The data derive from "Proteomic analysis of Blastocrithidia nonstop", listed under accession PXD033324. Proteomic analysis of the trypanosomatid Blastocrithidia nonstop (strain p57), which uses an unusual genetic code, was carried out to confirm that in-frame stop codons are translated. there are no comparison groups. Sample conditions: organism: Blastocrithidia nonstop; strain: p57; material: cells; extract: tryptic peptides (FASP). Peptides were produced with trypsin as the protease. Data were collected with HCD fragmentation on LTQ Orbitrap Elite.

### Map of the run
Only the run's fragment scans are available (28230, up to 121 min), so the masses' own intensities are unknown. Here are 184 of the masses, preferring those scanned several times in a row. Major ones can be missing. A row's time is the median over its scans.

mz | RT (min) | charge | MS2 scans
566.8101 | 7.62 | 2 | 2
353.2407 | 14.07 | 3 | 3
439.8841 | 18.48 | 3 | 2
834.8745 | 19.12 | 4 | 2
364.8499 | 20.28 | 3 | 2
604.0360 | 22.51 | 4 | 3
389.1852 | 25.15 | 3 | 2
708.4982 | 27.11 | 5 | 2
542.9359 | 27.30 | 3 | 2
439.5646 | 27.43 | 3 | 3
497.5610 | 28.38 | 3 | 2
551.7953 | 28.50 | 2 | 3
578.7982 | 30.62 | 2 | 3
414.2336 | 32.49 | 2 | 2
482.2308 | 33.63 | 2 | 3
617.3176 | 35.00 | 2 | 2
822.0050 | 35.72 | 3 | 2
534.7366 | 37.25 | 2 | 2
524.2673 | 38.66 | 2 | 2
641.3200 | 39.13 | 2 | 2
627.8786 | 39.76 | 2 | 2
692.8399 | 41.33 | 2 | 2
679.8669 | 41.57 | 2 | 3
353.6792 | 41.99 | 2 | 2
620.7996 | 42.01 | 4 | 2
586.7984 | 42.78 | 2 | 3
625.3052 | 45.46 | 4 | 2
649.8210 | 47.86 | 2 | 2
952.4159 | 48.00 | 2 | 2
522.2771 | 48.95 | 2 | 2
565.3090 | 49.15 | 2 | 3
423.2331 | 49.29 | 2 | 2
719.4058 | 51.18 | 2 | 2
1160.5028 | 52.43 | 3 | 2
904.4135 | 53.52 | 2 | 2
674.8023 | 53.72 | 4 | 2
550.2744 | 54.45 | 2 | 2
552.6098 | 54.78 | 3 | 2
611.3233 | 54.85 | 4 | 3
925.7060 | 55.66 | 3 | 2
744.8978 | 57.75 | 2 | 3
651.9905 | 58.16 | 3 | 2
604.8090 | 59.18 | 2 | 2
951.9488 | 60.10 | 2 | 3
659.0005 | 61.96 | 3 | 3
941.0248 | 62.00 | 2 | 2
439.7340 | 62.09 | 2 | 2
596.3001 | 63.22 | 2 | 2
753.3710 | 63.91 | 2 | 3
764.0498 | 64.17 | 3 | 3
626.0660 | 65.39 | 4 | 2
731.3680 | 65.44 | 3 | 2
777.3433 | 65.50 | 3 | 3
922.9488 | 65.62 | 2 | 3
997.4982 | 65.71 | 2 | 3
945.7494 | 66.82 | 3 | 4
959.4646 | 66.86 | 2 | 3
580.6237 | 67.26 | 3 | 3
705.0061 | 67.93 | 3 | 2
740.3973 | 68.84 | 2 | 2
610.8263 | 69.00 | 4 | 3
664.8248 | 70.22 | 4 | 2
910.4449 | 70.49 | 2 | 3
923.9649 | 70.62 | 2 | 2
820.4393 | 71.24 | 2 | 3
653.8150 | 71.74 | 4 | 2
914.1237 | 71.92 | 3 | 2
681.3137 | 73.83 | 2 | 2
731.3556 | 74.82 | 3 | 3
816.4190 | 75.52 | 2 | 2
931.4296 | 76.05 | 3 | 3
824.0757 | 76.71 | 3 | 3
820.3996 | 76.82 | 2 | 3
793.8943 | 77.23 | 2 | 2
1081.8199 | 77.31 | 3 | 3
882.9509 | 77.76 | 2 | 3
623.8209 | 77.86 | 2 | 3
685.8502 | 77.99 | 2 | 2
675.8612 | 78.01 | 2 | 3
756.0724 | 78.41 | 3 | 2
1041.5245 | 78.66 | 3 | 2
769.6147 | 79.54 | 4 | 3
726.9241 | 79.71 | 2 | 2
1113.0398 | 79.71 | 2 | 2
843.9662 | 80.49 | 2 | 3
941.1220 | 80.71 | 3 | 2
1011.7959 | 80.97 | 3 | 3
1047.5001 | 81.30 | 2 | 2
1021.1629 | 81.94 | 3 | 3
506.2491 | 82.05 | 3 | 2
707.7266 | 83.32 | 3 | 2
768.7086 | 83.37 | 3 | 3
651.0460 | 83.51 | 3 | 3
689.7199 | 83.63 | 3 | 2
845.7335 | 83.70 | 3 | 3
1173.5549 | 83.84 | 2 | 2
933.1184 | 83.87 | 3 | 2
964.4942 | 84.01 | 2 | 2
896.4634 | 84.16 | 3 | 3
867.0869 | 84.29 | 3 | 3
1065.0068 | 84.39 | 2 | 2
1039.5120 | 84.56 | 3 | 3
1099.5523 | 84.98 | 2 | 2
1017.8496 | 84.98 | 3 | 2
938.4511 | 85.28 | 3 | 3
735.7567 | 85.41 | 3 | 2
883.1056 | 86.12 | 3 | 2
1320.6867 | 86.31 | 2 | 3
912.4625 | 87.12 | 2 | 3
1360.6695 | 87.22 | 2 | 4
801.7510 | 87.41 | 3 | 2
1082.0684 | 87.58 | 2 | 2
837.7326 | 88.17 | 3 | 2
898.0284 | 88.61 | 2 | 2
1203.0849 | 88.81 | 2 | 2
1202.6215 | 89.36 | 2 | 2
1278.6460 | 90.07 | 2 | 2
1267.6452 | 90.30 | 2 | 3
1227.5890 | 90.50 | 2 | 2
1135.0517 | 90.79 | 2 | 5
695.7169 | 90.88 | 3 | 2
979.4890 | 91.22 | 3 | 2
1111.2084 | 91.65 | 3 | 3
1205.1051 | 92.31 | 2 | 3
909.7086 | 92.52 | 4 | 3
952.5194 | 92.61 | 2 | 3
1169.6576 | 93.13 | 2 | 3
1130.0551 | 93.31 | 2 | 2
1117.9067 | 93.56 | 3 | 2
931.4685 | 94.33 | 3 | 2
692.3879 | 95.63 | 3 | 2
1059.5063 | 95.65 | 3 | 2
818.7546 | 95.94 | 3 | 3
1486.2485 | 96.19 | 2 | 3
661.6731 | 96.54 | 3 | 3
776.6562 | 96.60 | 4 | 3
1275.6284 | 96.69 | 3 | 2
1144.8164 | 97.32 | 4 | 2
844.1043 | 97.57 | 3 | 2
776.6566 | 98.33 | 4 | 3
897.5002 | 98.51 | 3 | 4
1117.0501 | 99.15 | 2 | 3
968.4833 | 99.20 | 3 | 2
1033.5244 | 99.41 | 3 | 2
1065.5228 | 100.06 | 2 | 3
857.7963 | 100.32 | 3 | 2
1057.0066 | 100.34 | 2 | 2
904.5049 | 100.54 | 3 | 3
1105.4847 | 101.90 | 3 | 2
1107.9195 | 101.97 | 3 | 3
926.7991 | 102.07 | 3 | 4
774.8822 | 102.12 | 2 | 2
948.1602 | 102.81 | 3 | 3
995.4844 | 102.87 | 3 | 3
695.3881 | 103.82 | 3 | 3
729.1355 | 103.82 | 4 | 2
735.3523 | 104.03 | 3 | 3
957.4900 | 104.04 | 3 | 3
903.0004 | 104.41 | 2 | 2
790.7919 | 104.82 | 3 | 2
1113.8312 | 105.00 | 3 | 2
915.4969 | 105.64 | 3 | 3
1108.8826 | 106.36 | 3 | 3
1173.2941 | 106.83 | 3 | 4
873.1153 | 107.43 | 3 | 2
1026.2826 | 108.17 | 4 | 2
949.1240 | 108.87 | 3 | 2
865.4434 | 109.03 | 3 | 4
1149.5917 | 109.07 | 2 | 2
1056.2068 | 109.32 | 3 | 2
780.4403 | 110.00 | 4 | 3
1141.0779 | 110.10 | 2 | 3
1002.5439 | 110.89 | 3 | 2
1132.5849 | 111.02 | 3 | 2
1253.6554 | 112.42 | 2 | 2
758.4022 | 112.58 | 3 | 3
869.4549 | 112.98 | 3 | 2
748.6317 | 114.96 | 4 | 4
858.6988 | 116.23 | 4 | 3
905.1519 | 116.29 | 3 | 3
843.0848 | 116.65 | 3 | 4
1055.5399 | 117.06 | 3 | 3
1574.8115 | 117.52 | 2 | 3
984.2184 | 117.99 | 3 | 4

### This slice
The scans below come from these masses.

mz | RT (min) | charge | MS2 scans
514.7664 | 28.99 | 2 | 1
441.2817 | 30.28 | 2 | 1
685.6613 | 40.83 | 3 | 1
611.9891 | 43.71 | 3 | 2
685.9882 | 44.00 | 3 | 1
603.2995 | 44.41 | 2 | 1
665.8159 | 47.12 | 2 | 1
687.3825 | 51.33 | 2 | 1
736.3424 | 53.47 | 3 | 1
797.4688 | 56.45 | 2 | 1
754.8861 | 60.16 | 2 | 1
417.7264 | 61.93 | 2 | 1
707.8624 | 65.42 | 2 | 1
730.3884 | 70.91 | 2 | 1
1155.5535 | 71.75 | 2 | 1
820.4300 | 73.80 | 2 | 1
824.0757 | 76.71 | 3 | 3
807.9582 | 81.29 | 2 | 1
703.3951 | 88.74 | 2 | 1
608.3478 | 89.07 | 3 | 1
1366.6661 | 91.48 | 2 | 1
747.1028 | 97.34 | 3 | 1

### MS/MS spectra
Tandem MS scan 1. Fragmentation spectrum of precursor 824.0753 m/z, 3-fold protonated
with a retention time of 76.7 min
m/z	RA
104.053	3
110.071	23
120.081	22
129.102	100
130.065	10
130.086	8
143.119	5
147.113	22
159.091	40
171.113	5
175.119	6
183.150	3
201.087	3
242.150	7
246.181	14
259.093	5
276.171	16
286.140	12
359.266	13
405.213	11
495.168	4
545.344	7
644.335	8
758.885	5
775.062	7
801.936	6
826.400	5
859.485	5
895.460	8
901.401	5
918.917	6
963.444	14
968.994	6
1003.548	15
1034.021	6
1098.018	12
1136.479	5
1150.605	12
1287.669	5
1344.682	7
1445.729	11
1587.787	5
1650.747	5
Candidates, best first: {"FKEEFTTAATGHFGSGWAWLVK": 0.99}
Assignments: y1 = 147.113; y2 = 246.181; y3 = 359.266; y4 = 545.344; y7 = 859.485; y9 = 1003.548; y10 = 1150.605; y11 = 1287.669; y11^2 = 644.335; y12 = 1344.682; y13 = 1445.729; y14^2 = 758.885; y15 = 1587.787; y17^2 = 895.460; y18^2 = 968.994; y20^2 = 1098.018; b2 = 276.171; b3 = 405.213; b18^2 = 963.444; y1-18 = 129.102; y1-17 = 130.086; b16-18 = 1650.747; b17-18^2 = 918.917; internal EE = 259.093; imm H = 110.071; imm F = 120.081; imm W = 159.091

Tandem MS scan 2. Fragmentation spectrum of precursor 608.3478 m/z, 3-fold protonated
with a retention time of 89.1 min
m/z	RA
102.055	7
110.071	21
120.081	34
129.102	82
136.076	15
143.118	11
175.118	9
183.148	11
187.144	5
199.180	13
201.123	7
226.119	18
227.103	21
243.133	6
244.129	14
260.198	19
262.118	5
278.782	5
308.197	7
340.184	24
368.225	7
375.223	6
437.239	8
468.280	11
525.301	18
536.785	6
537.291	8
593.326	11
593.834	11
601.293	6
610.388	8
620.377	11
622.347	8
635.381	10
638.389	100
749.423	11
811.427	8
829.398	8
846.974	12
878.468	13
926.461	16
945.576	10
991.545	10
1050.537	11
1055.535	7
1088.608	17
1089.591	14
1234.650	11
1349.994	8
Candidates, best first: {"GLKPEIPPLENFLDKL": 0.99}
Assignments: y2 = 260.198; y3 = 375.223; y5 = 635.381; y6 = 749.423; y7 = 878.468; y8 = 991.545; y9 = 1088.608; y10^2 = 593.326; b5 = 525.301; b6 = 638.389; b7^2 = 368.225; b9 = 945.576; b6-18 = 620.377; a2 = 143.118; internal IPP = 308.197; internal PEIP = 437.239; internal LKPE = 468.280; imm E = 102.055; imm F = 120.081

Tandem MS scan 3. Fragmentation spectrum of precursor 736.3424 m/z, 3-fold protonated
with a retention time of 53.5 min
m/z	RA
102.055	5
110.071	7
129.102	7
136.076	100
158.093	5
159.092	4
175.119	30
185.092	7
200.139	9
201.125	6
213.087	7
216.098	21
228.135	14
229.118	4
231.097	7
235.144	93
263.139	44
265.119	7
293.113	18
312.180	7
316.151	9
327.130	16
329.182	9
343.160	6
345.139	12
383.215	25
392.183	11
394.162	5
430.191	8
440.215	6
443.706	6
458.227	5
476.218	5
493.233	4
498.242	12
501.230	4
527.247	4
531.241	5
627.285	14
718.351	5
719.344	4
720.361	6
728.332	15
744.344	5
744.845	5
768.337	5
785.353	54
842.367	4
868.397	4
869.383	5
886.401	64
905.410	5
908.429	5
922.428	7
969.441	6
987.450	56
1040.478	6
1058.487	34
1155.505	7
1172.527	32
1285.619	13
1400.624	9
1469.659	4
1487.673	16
Candidates, best first: {"VYETNLSDLNATTGTEDAHR": 0.99}
Assignments: y1 = 175.119; y2 = 312.180; y3 = 383.215; y4 = 498.242; y5 = 627.285; y6 = 728.332; y7 = 785.353; y8 = 886.401; y8^2 = 443.706; y9 = 987.450; y10 = 1058.487; y11 = 1172.527; y12 = 1285.619; y14 = 1487.673; y14^2 = 744.344; y17^2 = 908.429; b2 = 263.139; b3 = 392.183; b4 = 493.233; b6 = 720.361; y1-17 = 158.093; y8-18 = 868.397; y8-17 = 869.383; y9-18 = 969.441; y10-18 = 1040.478; y11-17 = 1155.505; y14-18 = 1469.659; a2 = 235.144; internal NL-28 = 200.139; internal LS = 201.125; internal ET-18 = 213.087; internal TN = 216.098; internal NL = 228.135; internal DL = 229.118; internal ET = 231.097; internal YE-28 = 265.119; internal YE = 293.113; internal LSD = 316.151; internal ETN-18 = 327.130; internal TNL = 329.182; internal DLN = 343.160; internal ETN = 345.139; internal YET = 394.162; internal NLSD = 430.191; internal ETNL = 458.227; imm E = 102.055; imm H = 110.071; imm Y = 136.076; y14^2 iso1 = 744.845

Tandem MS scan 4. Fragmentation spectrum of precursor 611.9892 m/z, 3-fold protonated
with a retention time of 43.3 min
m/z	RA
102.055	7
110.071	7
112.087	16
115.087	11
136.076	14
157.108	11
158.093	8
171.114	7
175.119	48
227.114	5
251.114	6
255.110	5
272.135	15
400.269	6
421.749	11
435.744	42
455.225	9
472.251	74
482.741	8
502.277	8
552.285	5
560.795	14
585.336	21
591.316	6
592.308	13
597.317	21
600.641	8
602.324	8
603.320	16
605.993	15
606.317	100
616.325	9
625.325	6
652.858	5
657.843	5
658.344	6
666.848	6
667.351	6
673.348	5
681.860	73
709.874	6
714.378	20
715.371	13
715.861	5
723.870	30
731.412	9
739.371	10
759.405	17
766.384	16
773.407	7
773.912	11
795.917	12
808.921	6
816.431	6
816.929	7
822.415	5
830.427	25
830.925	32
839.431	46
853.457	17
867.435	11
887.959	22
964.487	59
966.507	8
Candidates, best first: {"RSLDIERPTYTNVNR": 0.99}
Assignments: y1 = 175.119; y4 = 502.277; y5 = 603.320; y6 = 766.384; y7 = 867.435; y8 = 964.487; y8^2 = 482.741; y9^2 = 560.795; y11^2 = 681.860; y12^2 = 739.371; y13^2 = 795.917; y14^2 = 839.431; b4 = 472.251; b5 = 585.336; b6 = 714.378; b7^2 = 435.744; b10^2 = 616.325; b11^2 = 666.848; b12^2 = 723.870; b13^2 = 773.407; b14^2 = 830.427; y1-18 = 157.108; y1-17 = 158.093; y2-17 = 272.135; y9-17^2 = 552.285; y11-17^2 = 673.348; y14-17^2 = 830.925; b2-17 = 227.114; b4-17 = 455.225; b7-17 = 853.457; b11-18^2 = 657.843; parent-18^3 = 605.993; parent-17^3 = 606.317; imm E = 102.055; imm R-17 = 112.087; imm Y = 136.076; b11-18^2 iso1 = 658.344; b11^2 iso1 = 667.351; b13^2 iso1 = 773.912

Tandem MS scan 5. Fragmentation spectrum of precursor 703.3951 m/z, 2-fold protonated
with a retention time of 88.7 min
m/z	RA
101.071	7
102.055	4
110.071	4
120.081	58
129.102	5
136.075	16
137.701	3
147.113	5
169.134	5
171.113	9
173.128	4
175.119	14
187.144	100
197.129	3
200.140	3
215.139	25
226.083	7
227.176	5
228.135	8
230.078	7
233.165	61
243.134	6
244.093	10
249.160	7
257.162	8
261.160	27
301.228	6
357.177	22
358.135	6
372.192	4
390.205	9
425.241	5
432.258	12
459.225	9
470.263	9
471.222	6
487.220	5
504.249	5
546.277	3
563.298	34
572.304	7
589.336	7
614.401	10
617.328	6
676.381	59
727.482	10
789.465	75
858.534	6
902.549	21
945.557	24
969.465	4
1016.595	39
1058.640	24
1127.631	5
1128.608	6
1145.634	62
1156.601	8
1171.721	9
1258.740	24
Candidates, best first: {"FLENLLIMSAVR": 0.99}
Assignments: y1 = 175.119; y4 = 432.258; y5 = 563.298; y6 = 676.381; y7 = 789.465; y8 = 902.549; y9 = 1016.595; y10 = 1145.634; b2 = 261.160; b3 = 390.205; b4 = 504.249; b5 = 617.328; y2-17 = 257.162; y5-17 = 546.277; y10-18 = 1127.631; y10-17 = 1128.608; b3-18 = 372.192; b4-17 = 487.220; a2 = 233.165; a5 = 589.336; internal AV = 171.113; internal NL-28 = 200.140; internal LE-28 = 215.139; internal EN-18 = 226.083; internal LL = 227.176; internal NL = 228.135; internal LE = 243.134; internal EN = 244.093; internal LEN = 357.177; internal LENL = 470.263; imm E = 102.055; imm F = 120.081

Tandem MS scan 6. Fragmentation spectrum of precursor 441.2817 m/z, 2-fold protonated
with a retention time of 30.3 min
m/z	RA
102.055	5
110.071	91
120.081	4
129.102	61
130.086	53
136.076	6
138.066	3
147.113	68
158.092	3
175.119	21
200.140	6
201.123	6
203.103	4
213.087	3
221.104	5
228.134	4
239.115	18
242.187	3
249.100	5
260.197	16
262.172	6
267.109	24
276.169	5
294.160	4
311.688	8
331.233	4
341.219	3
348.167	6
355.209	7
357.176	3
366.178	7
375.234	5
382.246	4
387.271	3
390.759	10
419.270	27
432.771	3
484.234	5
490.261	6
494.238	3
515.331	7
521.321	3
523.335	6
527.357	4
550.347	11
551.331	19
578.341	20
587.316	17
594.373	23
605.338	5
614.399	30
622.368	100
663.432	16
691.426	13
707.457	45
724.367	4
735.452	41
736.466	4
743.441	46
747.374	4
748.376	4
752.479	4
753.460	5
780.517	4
Candidates, best first: {"TPRPVALK": 0.75}
Assignments: y1 = 147.113; y2 = 260.197; y3 = 331.233; y5 = 527.357; y7 = 780.517; y7^2 = 390.759; b3 = 355.209; b5 = 551.331; b5^2 = 276.169; b6 = 622.368; b6^2 = 311.688; b7 = 735.452; y1-18 = 129.102; y1-17 = 130.086; y2-18 = 242.187; y7-17^2 = 382.246; b6-17 = 605.338; a5 = 523.335; a6 = 594.373; a7 = 707.457; parent-17^2 = 432.771; internal PRPVA = 521.321

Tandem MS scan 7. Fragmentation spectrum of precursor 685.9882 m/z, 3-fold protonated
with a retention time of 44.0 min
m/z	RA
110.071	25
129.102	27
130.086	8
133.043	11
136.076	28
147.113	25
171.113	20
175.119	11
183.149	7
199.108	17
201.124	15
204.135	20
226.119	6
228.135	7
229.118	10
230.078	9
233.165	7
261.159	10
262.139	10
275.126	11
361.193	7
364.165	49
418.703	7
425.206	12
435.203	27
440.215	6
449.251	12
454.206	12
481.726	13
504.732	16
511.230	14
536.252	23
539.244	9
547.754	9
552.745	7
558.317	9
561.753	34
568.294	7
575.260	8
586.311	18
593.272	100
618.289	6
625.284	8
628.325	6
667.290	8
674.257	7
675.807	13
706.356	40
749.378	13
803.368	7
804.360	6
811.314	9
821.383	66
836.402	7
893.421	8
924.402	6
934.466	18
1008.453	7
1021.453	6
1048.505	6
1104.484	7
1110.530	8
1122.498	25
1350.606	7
Candidates, best first: {"TPIHHYSGN[Deamidated]NLDLGTAC[Carbamidomethyl]GK": 0.98}
Assignments: y1 = 147.113; y2 = 204.135; y3 = 364.165; y4 = 435.203; y5 = 536.252; y6 = 593.272; y7 = 706.356; y8 = 821.383; y9 = 934.466; y10 = 1048.505; y15^2 = 804.360; b2 = 199.108; b4 = 449.251; b5 = 586.311; b6 = 749.378; b7 = 836.402; b7^2 = 418.703; b8 = 893.421; b9 = 1008.453; b9^2 = 504.732; b10 = 1122.498; b10^2 = 561.753; b11^2 = 618.289; b12 = 1350.606; b12^2 = 675.807; y1-18 = 129.102; y1-17 = 130.086; y6-18 = 575.260; y8-18 = 803.368; b5-18 = 568.294; b10-18 = 1104.484; b10-18^2 = 552.745; b12-17^2 = 667.290; a2 = 171.113; a5 = 558.317; internal LD-28 = 201.124; internal NL = 228.135; internal LD = 229.118; internal N[Deamidated]N = 230.078; internal HH = 275.126; imm H = 110.071; imm C(cam) = 133.043; imm Y = 136.076

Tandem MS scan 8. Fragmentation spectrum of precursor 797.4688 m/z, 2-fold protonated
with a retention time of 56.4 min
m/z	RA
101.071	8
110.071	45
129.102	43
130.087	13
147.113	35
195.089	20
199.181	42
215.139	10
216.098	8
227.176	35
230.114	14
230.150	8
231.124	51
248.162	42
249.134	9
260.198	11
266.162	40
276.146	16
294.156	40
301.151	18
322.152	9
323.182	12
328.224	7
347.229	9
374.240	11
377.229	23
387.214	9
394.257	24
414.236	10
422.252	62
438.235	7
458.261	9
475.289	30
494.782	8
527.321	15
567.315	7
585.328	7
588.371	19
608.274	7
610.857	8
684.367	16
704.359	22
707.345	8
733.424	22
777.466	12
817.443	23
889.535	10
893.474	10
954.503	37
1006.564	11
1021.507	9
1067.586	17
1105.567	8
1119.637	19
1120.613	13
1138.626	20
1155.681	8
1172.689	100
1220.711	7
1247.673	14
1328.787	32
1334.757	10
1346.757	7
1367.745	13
Candidates, best first: {"KHGVPSVSTILTNIK": 0.99}
Assignments: y1 = 147.113; y2 = 260.198; y3 = 374.240; y4 = 475.289; y5 = 588.371; y8 = 889.535; y11 = 1172.689; y13 = 1328.787; y14^2 = 733.424; b2 = 266.162; b3 = 323.182; b4 = 422.252; b9 = 893.474; b10 = 1006.564; b11 = 1119.637; b12 = 1220.711; b12^2 = 610.857; b13 = 1334.757; y1-18 = 129.102; y1-17 = 130.087; y4-17 = 458.261; y11-17 = 1155.681; b2-17 = 249.134; b9-18^2 = 438.235; b10-18^2 = 494.782; a4 = 394.257; internal HG = 195.089; internal IL-28 = 199.181; internal TI = 215.139; internal TN = 216.098; internal IL = 227.176; internal HGV = 294.156; internal TIL = 328.224; internal PSVSTI = 585.328; imm H = 110.071

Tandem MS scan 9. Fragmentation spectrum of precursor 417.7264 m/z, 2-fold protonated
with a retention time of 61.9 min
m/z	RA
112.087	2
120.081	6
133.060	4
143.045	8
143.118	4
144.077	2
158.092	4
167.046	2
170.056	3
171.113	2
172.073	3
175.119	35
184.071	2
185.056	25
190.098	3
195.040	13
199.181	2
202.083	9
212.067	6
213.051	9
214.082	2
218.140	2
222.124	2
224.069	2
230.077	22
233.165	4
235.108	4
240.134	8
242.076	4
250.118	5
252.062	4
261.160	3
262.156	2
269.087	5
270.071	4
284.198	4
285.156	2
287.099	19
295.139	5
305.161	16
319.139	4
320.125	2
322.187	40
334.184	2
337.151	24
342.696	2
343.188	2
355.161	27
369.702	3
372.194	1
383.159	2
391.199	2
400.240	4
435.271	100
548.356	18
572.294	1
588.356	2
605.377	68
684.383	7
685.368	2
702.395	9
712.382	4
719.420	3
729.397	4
Candidates, best first: {"DNGLLFR": 0.99}
Assignments: y1 = 175.119; y2 = 322.187; y3 = 435.271; y4 = 548.356; y5 = 605.377; y6 = 719.420; b2 = 230.077; b3 = 287.099; y1-17 = 158.092; y2-17 = 305.161; y5-17 = 588.356; y6-17 = 702.395; b2-18 = 212.067; b2-17 = 213.051; b3-18 = 269.087; b3-17 = 270.071; b4-17 = 383.159; a2 = 202.083; internal GL-28 = 143.118; internal NG-28 = 144.077; internal GL = 171.113; internal NG = 172.073; internal LF-28 = 233.165; internal LF = 261.160; internal GLL = 284.198; internal NGL = 285.156; imm R-17 = 112.087; imm F = 120.081

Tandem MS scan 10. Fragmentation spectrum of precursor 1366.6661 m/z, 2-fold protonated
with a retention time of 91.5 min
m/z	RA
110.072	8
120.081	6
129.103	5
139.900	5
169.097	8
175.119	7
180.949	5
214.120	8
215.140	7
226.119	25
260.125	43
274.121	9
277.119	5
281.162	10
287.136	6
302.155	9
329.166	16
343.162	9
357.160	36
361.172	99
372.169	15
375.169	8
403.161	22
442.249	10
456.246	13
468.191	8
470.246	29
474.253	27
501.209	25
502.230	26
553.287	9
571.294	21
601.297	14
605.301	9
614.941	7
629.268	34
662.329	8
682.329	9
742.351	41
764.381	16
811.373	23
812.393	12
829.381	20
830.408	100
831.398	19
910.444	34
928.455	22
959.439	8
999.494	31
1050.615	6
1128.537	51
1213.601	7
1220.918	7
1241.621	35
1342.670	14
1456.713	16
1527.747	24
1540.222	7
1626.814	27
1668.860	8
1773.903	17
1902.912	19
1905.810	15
Candidates, best first: {"AYHEQLSVAEITNAC[Carbamidomethyl]FEPANQLVK": 0.99}
Assignments: b3 = 372.169; b4 = 501.209; b5 = 629.268; b6 = 742.351; b7 = 829.381; b8 = 928.455; b9 = 999.494; b10 = 1128.537; b11 = 1241.621; b12 = 1342.670; b13 = 1456.713; b14 = 1527.747; b14^2 = 764.381; y1-18 = 129.103; b7-18 = 811.373; b8-18 = 910.444; internal TNA = 287.136; imm H = 110.072; imm F = 120.081

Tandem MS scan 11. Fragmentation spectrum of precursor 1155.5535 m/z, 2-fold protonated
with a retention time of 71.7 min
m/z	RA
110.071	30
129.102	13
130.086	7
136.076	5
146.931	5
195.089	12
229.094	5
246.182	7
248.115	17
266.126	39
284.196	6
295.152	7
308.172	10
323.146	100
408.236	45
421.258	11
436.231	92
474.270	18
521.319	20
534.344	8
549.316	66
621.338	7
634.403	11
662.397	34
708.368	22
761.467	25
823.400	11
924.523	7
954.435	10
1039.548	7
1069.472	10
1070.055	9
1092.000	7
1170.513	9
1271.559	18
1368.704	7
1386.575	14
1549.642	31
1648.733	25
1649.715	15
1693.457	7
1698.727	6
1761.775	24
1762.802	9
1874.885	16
Candidates, best first: {"GAHGIIIVYDTTDMDSFNNVK": 0.99}
Assignments: y2 = 246.182; y4 = 474.270; y5 = 621.338; y6 = 708.368; y7 = 823.400; y8 = 954.435; y9 = 1069.472; y10 = 1170.513; y11 = 1271.559; y12 = 1386.575; y13 = 1549.642; y14 = 1648.733; y15 = 1761.775; y16 = 1874.885; b3 = 266.126; b4 = 323.146; b5 = 436.231; b6 = 549.316; b7 = 662.397; b8 = 761.467; b9 = 924.523; b10 = 1039.548; y1-18 = 129.102; y1-17 = 130.086; b3-18 = 248.115; a4 = 295.152; a5 = 408.236; a6 = 521.319; a7 = 634.403; internal HG = 195.089; internal NN = 229.094; internal GII = 284.196; internal HGI = 308.172; internal HGII = 421.258; imm H = 110.071; imm Y = 136.076

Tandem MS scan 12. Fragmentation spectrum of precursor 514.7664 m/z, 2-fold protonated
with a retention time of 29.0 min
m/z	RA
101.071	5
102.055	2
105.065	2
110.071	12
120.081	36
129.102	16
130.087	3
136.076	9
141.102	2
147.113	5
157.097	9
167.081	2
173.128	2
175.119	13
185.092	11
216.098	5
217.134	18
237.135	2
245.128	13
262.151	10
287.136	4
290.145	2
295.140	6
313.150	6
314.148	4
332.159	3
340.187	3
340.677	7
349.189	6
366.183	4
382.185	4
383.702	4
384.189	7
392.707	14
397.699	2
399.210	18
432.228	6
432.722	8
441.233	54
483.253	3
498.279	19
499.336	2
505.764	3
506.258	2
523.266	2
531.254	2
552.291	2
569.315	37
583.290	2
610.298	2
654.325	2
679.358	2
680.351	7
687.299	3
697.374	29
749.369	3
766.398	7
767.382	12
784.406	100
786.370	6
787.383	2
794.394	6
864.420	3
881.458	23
Candidates, best first: {"FPSQAVHSR": 0.99}
Assignments: y1 = 175.119; y2 = 262.151; y3 = 399.210; y4 = 498.279; y5 = 569.315; y6 = 697.374; y6^2 = 349.189; y7 = 784.406; y7^2 = 392.707; y8 = 881.458; y8^2 = 441.233; b2 = 245.128; b3 = 332.159; b5 = 531.254; b7 = 767.382; y3-17 = 382.185; y5-17 = 552.291; y6-18 = 679.358; y6-17 = 680.351; y6-18^2 = 340.187; y6-17^2 = 340.677; y7-18 = 766.398; y7-18^2 = 383.702; y8-18^2 = 432.228; y8-17^2 = 432.722; b3-18 = 314.148; b7-18 = 749.369; a2 = 217.134; parent-18^2 = 505.764; parent-17^2 = 506.258; internal PS-28 = 157.097; internal PS-18 = 167.081; internal PS = 185.092; internal SQ = 216.098; internal VH = 237.135; internal SQA = 287.136; internal PSQ-18 = 295.140; internal PSQ = 313.150; internal PSQA = 384.189; internal PSQAV = 483.253; imm Q = 101.071; imm H = 110.071; imm F = 120.081

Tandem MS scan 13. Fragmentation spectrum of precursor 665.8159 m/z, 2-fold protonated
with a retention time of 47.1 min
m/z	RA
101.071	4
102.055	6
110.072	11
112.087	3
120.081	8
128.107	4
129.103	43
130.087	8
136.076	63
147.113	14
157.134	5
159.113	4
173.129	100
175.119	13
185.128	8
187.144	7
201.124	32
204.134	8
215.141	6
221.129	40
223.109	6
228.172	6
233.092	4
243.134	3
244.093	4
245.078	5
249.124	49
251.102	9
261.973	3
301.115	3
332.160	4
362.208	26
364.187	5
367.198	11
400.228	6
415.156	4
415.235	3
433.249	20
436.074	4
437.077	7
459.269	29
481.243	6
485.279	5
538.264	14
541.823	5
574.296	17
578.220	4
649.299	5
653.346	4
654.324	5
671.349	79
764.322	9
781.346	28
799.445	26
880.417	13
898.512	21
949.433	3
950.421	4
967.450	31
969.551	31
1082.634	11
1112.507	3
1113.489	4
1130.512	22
Candidates, best first: {"SIYSVNEGNYGK": 0.99}
Assignments: y1 = 147.113; y2 = 204.134; y3 = 367.198; y4 = 481.243; y5 = 538.264; y7 = 781.346; y8 = 880.417; y9 = 967.450; y10 = 1130.512; b2 = 201.124; b3 = 364.187; y1-18 = 129.103; y1-17 = 130.087; y6-18 = 649.299; y7-17 = 764.322; y9-18 = 949.433; y9-17 = 950.421; y10-18 = 1112.507; y10-17 = 1113.489; a2 = 173.129; internal YS-28 = 223.109; internal YS-18 = 233.092; internal NE = 244.093; internal YS = 251.102; internal NEG = 301.115; internal NEGN = 415.156; imm E = 102.055; imm Y = 136.076

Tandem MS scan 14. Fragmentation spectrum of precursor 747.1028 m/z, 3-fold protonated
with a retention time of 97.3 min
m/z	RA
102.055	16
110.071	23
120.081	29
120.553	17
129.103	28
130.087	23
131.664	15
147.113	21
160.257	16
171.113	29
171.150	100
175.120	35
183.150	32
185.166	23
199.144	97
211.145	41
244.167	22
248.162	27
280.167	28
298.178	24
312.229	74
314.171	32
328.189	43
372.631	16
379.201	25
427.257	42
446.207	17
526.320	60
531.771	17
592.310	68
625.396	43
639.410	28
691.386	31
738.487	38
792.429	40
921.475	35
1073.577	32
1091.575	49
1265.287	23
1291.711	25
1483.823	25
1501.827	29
Candidates, best first: {"VVLVDVIPLSLGIETVGGVMTK": 0.99}
Assignments: y1 = 147.113; y2 = 248.162; y3 = 379.201; y6 = 592.310; y7 = 691.386; y8 = 792.429; y9 = 921.475; y11 = 1091.575; y13 = 1291.711; y15 = 1501.827; b2 = 199.144; b3 = 312.229; b5 = 526.320; b6 = 625.396; b7 = 738.487; y1-18 = 129.103; y1-17 = 130.087; y11-18 = 1073.577; y15-18 = 1483.823; a2 = 171.150; internal LG = 171.113; internal IP-28 = 183.150; internal IP = 211.145; internal PLS-18 = 280.167; internal PLS = 298.178; internal VDV = 314.171; internal LVD = 328.189; internal VLVD = 427.257; imm E = 102.055

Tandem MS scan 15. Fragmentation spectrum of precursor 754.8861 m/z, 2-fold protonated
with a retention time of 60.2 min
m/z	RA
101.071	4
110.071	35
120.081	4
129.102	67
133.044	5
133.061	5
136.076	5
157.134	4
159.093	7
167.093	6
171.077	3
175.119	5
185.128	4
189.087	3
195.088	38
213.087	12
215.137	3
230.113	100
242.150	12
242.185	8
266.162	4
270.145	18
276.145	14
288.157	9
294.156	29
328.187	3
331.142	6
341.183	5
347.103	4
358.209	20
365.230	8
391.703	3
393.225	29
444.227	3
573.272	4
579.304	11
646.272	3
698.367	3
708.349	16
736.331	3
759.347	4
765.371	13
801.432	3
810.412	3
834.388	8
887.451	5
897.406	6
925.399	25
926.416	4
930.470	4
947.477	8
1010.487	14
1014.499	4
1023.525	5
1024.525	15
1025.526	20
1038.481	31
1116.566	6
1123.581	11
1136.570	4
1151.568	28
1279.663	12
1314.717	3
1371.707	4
Candidates, best first: {"HGVVWEGC[Carbamidomethyl]LLKPN": 0.99}
Assignments: y1 = 133.061; y2 = 230.113; y3 = 358.209; y7 = 801.432; y8 = 930.470; y12 = 1371.707; b2 = 195.088; b3 = 294.156; b4 = 393.225; b5 = 579.304; b6 = 708.349; b7 = 765.371; b8 = 925.399; b9 = 1038.481; b10 = 1151.568; b11 = 1279.663; y2-17 = 213.087; y3-17 = 341.183; b3-18 = 276.145; a2 = 167.093; a3 = 266.162; a4 = 365.230; a8 = 897.406; a9 = 1010.487; internal LK = 242.185; internal GC[Carbamidomethyl]L = 331.142; internal EGC[Carbamidomethyl] = 347.103; internal GC[Carbamidomethyl]LL = 444.227; imm H = 110.071; imm C(cam) = 133.044; imm W = 159.093

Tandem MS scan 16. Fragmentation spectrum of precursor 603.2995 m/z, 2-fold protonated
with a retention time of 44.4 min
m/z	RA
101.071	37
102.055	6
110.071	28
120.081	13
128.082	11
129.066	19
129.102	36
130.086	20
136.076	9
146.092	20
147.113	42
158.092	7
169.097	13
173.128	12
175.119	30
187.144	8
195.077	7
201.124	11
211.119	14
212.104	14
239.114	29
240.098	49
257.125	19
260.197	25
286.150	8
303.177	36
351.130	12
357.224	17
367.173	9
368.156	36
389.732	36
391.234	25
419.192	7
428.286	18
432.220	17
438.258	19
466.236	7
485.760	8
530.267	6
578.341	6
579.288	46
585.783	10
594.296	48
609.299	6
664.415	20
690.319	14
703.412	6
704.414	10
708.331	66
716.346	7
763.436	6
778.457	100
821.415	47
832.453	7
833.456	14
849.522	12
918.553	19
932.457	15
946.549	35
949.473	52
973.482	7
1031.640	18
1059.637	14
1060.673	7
Candidates, best first: {"QQQLEFEQR": 0.98}
Assignments: y1 = 175.119; y2 = 303.177; y3 = 432.220; y4 = 579.288; y5 = 708.331; y6 = 821.415; y7 = 949.473; b2 = 257.125; y1-17 = 158.092; y2-17 = 286.150; y5-18 = 690.319; y7-18^2 = 466.236; y8-18^2 = 530.267; b2-18 = 239.114; b2-17 = 240.098; b3-18 = 367.173; b3-17 = 368.156; b5-18 = 609.299; a1 = 101.071; parent-18^2 = 594.296; imm E = 102.055; imm F = 120.081

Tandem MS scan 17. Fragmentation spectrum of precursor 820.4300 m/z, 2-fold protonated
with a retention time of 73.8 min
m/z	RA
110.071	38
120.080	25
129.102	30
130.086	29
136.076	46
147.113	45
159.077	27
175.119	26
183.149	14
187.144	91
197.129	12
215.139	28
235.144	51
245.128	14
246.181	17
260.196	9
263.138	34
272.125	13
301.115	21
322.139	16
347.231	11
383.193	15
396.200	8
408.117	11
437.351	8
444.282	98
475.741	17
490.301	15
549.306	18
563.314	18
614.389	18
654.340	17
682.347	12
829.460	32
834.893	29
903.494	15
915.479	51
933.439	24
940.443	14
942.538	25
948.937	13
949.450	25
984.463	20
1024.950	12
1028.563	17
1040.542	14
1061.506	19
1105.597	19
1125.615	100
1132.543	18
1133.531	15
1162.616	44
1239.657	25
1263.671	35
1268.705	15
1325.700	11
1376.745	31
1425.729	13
Candidates, best first: {"LTDANPASTPLDPSIK": 0.98}
Assignments: y1 = 147.113; y2 = 260.196; y3 = 347.231; y4 = 444.282; y10 = 1028.563; y11 = 1125.615; y11^2 = 563.314; y12 = 1239.657; y14 = 1425.729; b2 = 215.139; y1-18 = 129.102; y1-17 = 130.086; b2-18 = 197.129; b4-18 = 383.193; a2 = 187.144; internal DAN = 301.115

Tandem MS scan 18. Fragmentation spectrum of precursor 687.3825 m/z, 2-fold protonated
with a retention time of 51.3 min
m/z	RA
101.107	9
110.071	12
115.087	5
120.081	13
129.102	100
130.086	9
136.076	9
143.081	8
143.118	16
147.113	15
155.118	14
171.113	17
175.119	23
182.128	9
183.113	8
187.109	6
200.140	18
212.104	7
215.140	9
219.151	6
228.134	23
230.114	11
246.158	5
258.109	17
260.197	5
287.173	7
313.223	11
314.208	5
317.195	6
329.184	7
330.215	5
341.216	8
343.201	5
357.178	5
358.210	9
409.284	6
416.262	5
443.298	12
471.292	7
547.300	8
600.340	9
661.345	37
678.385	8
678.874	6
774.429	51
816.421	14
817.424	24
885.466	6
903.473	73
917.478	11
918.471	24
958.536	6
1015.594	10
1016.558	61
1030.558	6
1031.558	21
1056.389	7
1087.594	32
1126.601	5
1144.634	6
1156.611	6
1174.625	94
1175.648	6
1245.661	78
Candidates, best first: {"KASALDINMIAAR": 0.98}
Assignments: y1 = 175.119; y2 = 246.158; y3 = 317.195; y8 = 903.473; y9 = 1016.558; y10 = 1087.594; y11 = 1174.625; y12 = 1245.661; b2 = 200.140; b3 = 287.173; b4 = 358.210; b5 = 471.292; y8-18 = 885.466; y11-18 = 1156.611; b2-18 = 182.128; b2-17 = 183.113; a1 = 101.107; a4 = 330.215; a5 = 443.298; parent-18^2 = 678.385; parent-17^2 = 678.874; internal AA-28 = 115.087; internal AA = 143.081; internal ASA-18 = 212.104; internal IN = 228.134; internal ASA = 230.114; internal ASAL = 343.201

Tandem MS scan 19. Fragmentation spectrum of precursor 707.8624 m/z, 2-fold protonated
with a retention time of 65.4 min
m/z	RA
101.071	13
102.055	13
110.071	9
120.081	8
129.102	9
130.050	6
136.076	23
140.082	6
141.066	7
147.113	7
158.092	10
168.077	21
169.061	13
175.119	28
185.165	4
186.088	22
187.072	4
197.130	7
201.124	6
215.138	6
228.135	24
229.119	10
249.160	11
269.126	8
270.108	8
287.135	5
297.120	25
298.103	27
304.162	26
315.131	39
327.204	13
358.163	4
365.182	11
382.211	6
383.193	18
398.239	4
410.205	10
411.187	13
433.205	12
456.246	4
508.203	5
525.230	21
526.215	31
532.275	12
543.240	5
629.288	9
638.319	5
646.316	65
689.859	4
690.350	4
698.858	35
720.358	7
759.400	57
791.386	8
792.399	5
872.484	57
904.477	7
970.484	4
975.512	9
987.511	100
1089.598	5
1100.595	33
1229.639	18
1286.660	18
Candidates, best first: {"QGEIDLINVEER": 0.99}
Assignments: y1 = 175.119; y2 = 304.162; y3 = 433.205; y4 = 532.275; y5 = 646.316; y6 = 759.400; y7 = 872.484; y8 = 987.511; y9 = 1100.595; y10 = 1229.639; y11 = 1286.660; b2 = 186.088; b3 = 315.131; b5 = 543.240; y5-17 = 629.288; y8-17 = 970.484; b2-18 = 168.077; b2-17 = 169.061; b3-18 = 297.120; b3-17 = 298.103; b4-18 = 410.205; b4-17 = 411.187; b5-18 = 525.230; b5-17 = 526.215; b6-18 = 638.319; a1 = 101.071; a2 = 158.092; a3 = 287.135; parent-18^2 = 698.858; internal GE = 187.072; internal ID-28 = 201.124; internal IN = 228.135; internal ID = 229.119; internal INV = 327.204; internal EID = 358.163; internal DLIN = 456.246; imm E = 102.055

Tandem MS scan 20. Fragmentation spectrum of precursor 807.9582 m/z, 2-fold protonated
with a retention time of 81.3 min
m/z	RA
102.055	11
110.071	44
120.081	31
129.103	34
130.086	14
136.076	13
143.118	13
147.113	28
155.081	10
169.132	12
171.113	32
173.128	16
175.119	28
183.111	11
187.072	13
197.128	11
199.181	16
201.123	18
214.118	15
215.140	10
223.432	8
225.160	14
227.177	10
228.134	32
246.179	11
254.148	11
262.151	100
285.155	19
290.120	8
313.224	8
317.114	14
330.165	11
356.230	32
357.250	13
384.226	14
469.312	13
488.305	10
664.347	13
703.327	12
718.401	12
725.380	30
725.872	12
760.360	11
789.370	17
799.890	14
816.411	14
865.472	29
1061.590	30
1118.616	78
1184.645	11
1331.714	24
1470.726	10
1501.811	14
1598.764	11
Candidates, best first: {"IGLGGVGPVFTEEIVK": 0.99}
Assignments: y1 = 147.113; y2 = 246.179; y4 = 488.305; y6 = 718.401; y7 = 865.472; y9 = 1061.590; y10 = 1118.616; y13 = 1331.714; y15 = 1501.811; b2 = 171.113; y1-18 = 129.103; y1-17 = 130.086; a2 = 143.118; internal GGV = 214.118; internal GLG = 228.134; internal VGP = 254.148; internal GLGG = 285.155; internal PVFTEE = 703.327; imm E = 102.055; imm F = 120.081

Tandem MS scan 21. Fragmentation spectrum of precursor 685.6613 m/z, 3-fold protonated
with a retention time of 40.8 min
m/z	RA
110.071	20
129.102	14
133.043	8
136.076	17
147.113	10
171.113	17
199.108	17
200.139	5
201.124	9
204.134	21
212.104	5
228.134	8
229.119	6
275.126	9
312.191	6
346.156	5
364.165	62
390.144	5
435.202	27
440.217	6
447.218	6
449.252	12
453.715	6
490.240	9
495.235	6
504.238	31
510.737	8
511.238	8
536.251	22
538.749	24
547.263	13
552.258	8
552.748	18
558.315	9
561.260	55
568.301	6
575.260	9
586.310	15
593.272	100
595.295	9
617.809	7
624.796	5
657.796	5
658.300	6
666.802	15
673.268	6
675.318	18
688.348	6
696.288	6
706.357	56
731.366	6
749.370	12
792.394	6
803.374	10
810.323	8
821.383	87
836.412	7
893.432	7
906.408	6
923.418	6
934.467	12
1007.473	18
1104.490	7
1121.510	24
Compared with scan 7, the neutral mass is about 0.98 Da lighter. Shared peaks include scan 7's y2, y3, y4, y5, y6, y7, y8 and y9. Moved by the same mass, divided by the ion's charge: scan 7's b9 to 1007.473, b9^2 to 504.238, b10 to 1121.510, b10^2 to 561.260, b12^2 to 675.318.
Candidates, best first: {"TPIHHYSGNNLDLGTAC[Carbamidomethyl]GK": 0.99}
Assignments: y1 = 147.113; y2 = 204.134; y3 = 364.165; y4 = 435.202; y5 = 536.251; y6 = 593.272; y7 = 706.357; y8 = 821.383; y9 = 934.467; b2 = 199.108; b3 = 312.191; b4 = 449.252; b5 = 586.310; b6 = 749.370; b7 = 836.412; b8 = 893.432; b8^2 = 447.218; b9 = 1007.473; b9^2 = 504.238; b10 = 1121.510; b10^2 = 561.260; b12^2 = 675.318; y1-18 = 129.102; y3-18 = 346.156; y6-18 = 575.260; y7-18 = 688.348; y8-18 = 803.374; b5-18 = 568.301; b6-18 = 731.366; b9-18^2 = 495.235; b10-17 = 1104.490; b10-18^2 = 552.258; b10-17^2 = 552.748; b12-17^2 = 666.802; a2 = 171.113; a5 = 558.315; internal NL-28 = 200.139; internal LD-28 = 201.124; internal NL = 228.134; internal LD = 229.119; internal HH = 275.126; internal GTAC[Carbamidomethyl] = 390.144; imm H = 110.071; imm C(cam) = 133.043; imm Y = 136.076

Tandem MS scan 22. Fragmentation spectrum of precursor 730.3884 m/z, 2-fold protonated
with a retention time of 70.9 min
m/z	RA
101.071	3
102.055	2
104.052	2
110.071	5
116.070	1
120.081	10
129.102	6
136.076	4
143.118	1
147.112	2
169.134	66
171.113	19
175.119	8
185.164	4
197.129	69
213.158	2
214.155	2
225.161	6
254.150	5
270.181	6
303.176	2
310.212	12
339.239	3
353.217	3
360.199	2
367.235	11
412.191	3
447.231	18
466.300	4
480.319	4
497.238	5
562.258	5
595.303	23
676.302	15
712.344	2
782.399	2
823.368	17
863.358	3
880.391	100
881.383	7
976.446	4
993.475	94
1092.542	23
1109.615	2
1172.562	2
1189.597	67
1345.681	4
Candidates, best first: {"IGVPVIGFNDSGGAR selected as M+1": 0.99}
Assignments: y1 = 175.119; y3 = 303.176; y4 = 360.199; y5 = 447.231; y6 = 562.258; y7 = 676.302; y8 = 823.368; y8^2 = 412.191; y9 = 880.391; y10 = 993.475; y10^2 = 497.238; y11 = 1092.542; y12 = 1189.597; y12^2 = 595.303; y14 = 1345.681; b2 = 171.113; b3 = 270.181; b4 = 367.235; b5 = 466.300; y9-17 = 863.358; y10-17 = 976.446; y12-17 = 1172.562; a2 = 143.118; a4 = 339.239; internal VP-28 = 169.134; internal VI-28 = 185.164; internal VP = 197.129; internal VI = 213.158; internal GVP = 254.150; internal PVI = 310.212; internal GVPV = 353.217; imm F = 120.081

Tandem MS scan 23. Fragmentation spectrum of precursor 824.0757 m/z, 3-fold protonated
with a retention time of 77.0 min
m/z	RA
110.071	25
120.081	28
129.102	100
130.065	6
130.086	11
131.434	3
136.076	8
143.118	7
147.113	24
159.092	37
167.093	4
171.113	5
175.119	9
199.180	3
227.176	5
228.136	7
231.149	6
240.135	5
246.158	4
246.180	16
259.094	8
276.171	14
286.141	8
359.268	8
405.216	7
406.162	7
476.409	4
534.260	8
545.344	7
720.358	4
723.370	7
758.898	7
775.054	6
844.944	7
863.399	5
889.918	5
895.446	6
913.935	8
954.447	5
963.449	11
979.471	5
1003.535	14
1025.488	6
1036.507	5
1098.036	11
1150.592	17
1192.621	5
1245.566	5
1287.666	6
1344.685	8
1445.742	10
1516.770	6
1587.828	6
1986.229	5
Same precursor as scan 1 and at about the same time. Shared peaks include that scan's y9, y10, y11, y12, y13, y14^2, y17^2 and y20^2.
Candidates, best first: {"FKEEFTTAATGHFGSGWAWLVK": 0.99}
Assignments: y1 = 147.113; y2 = 246.180; y3 = 359.268; y4 = 545.344; y9 = 1003.535; y10 = 1150.592; y11 = 1287.666; y12 = 1344.685; y13 = 1445.742; y13^2 = 723.370; y14 = 1516.770; y14^2 = 758.898; y15 = 1587.828; y16^2 = 844.944; y17^2 = 895.446; y20^2 = 1098.036; y21^3 = 775.054; b2 = 276.171; b3 = 405.216; b4 = 534.260; b8 = 954.447; b9 = 1025.488; b18^2 = 963.449; y1-18 = 129.102; y1-17 = 130.086; internal EE = 259.094; internal EEF = 406.162; imm H = 110.071; imm F = 120.081; imm W = 159.092

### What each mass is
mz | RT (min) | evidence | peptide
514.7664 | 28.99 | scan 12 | FPSQAVHSR
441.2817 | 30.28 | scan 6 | TPRPVALK (uncertain)
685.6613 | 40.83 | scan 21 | TPIHHYSGNNLDLGTAC[Carbamidomethyl]GK
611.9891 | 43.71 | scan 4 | RSLDIERPTYTNVNR
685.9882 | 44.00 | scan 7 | TPIHHYSGN[Deamidated]NLDLGTAC[Carbamidomethyl]GK
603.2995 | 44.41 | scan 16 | QQQLEFEQR
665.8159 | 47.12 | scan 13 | SIYSVNEGNYGK
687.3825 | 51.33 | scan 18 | KASALDINMIAAR
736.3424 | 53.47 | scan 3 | VYETNLSDLNATTGTEDAHR
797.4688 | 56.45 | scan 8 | KHGVPSVSTILTNIK
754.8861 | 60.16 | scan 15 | HGVVWEGC[Carbamidomethyl]LLKPN
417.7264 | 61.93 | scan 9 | DNGLLFR
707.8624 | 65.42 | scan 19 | QGEIDLINVEER
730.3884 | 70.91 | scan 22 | IGVPVIGFNDSGGAR selected as M+1
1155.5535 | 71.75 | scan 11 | GAHGIIIVYDTTDMDSFNNVK
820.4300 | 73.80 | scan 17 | LTDANPASTPLDPSIK
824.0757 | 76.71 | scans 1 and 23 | FKEEFTTAATGHFGSGWAWLVK
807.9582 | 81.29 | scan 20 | IGLGGVGPVFTEEIVK
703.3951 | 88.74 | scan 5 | FLENLLIMSAVR
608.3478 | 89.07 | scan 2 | GLKPEIPPLENFLDKL
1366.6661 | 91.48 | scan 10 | AYHEQLSVAEITNAC[Carbamidomethyl]FEPANQLVK
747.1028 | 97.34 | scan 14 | VVLVDVIPLSLGIETVGGVMTK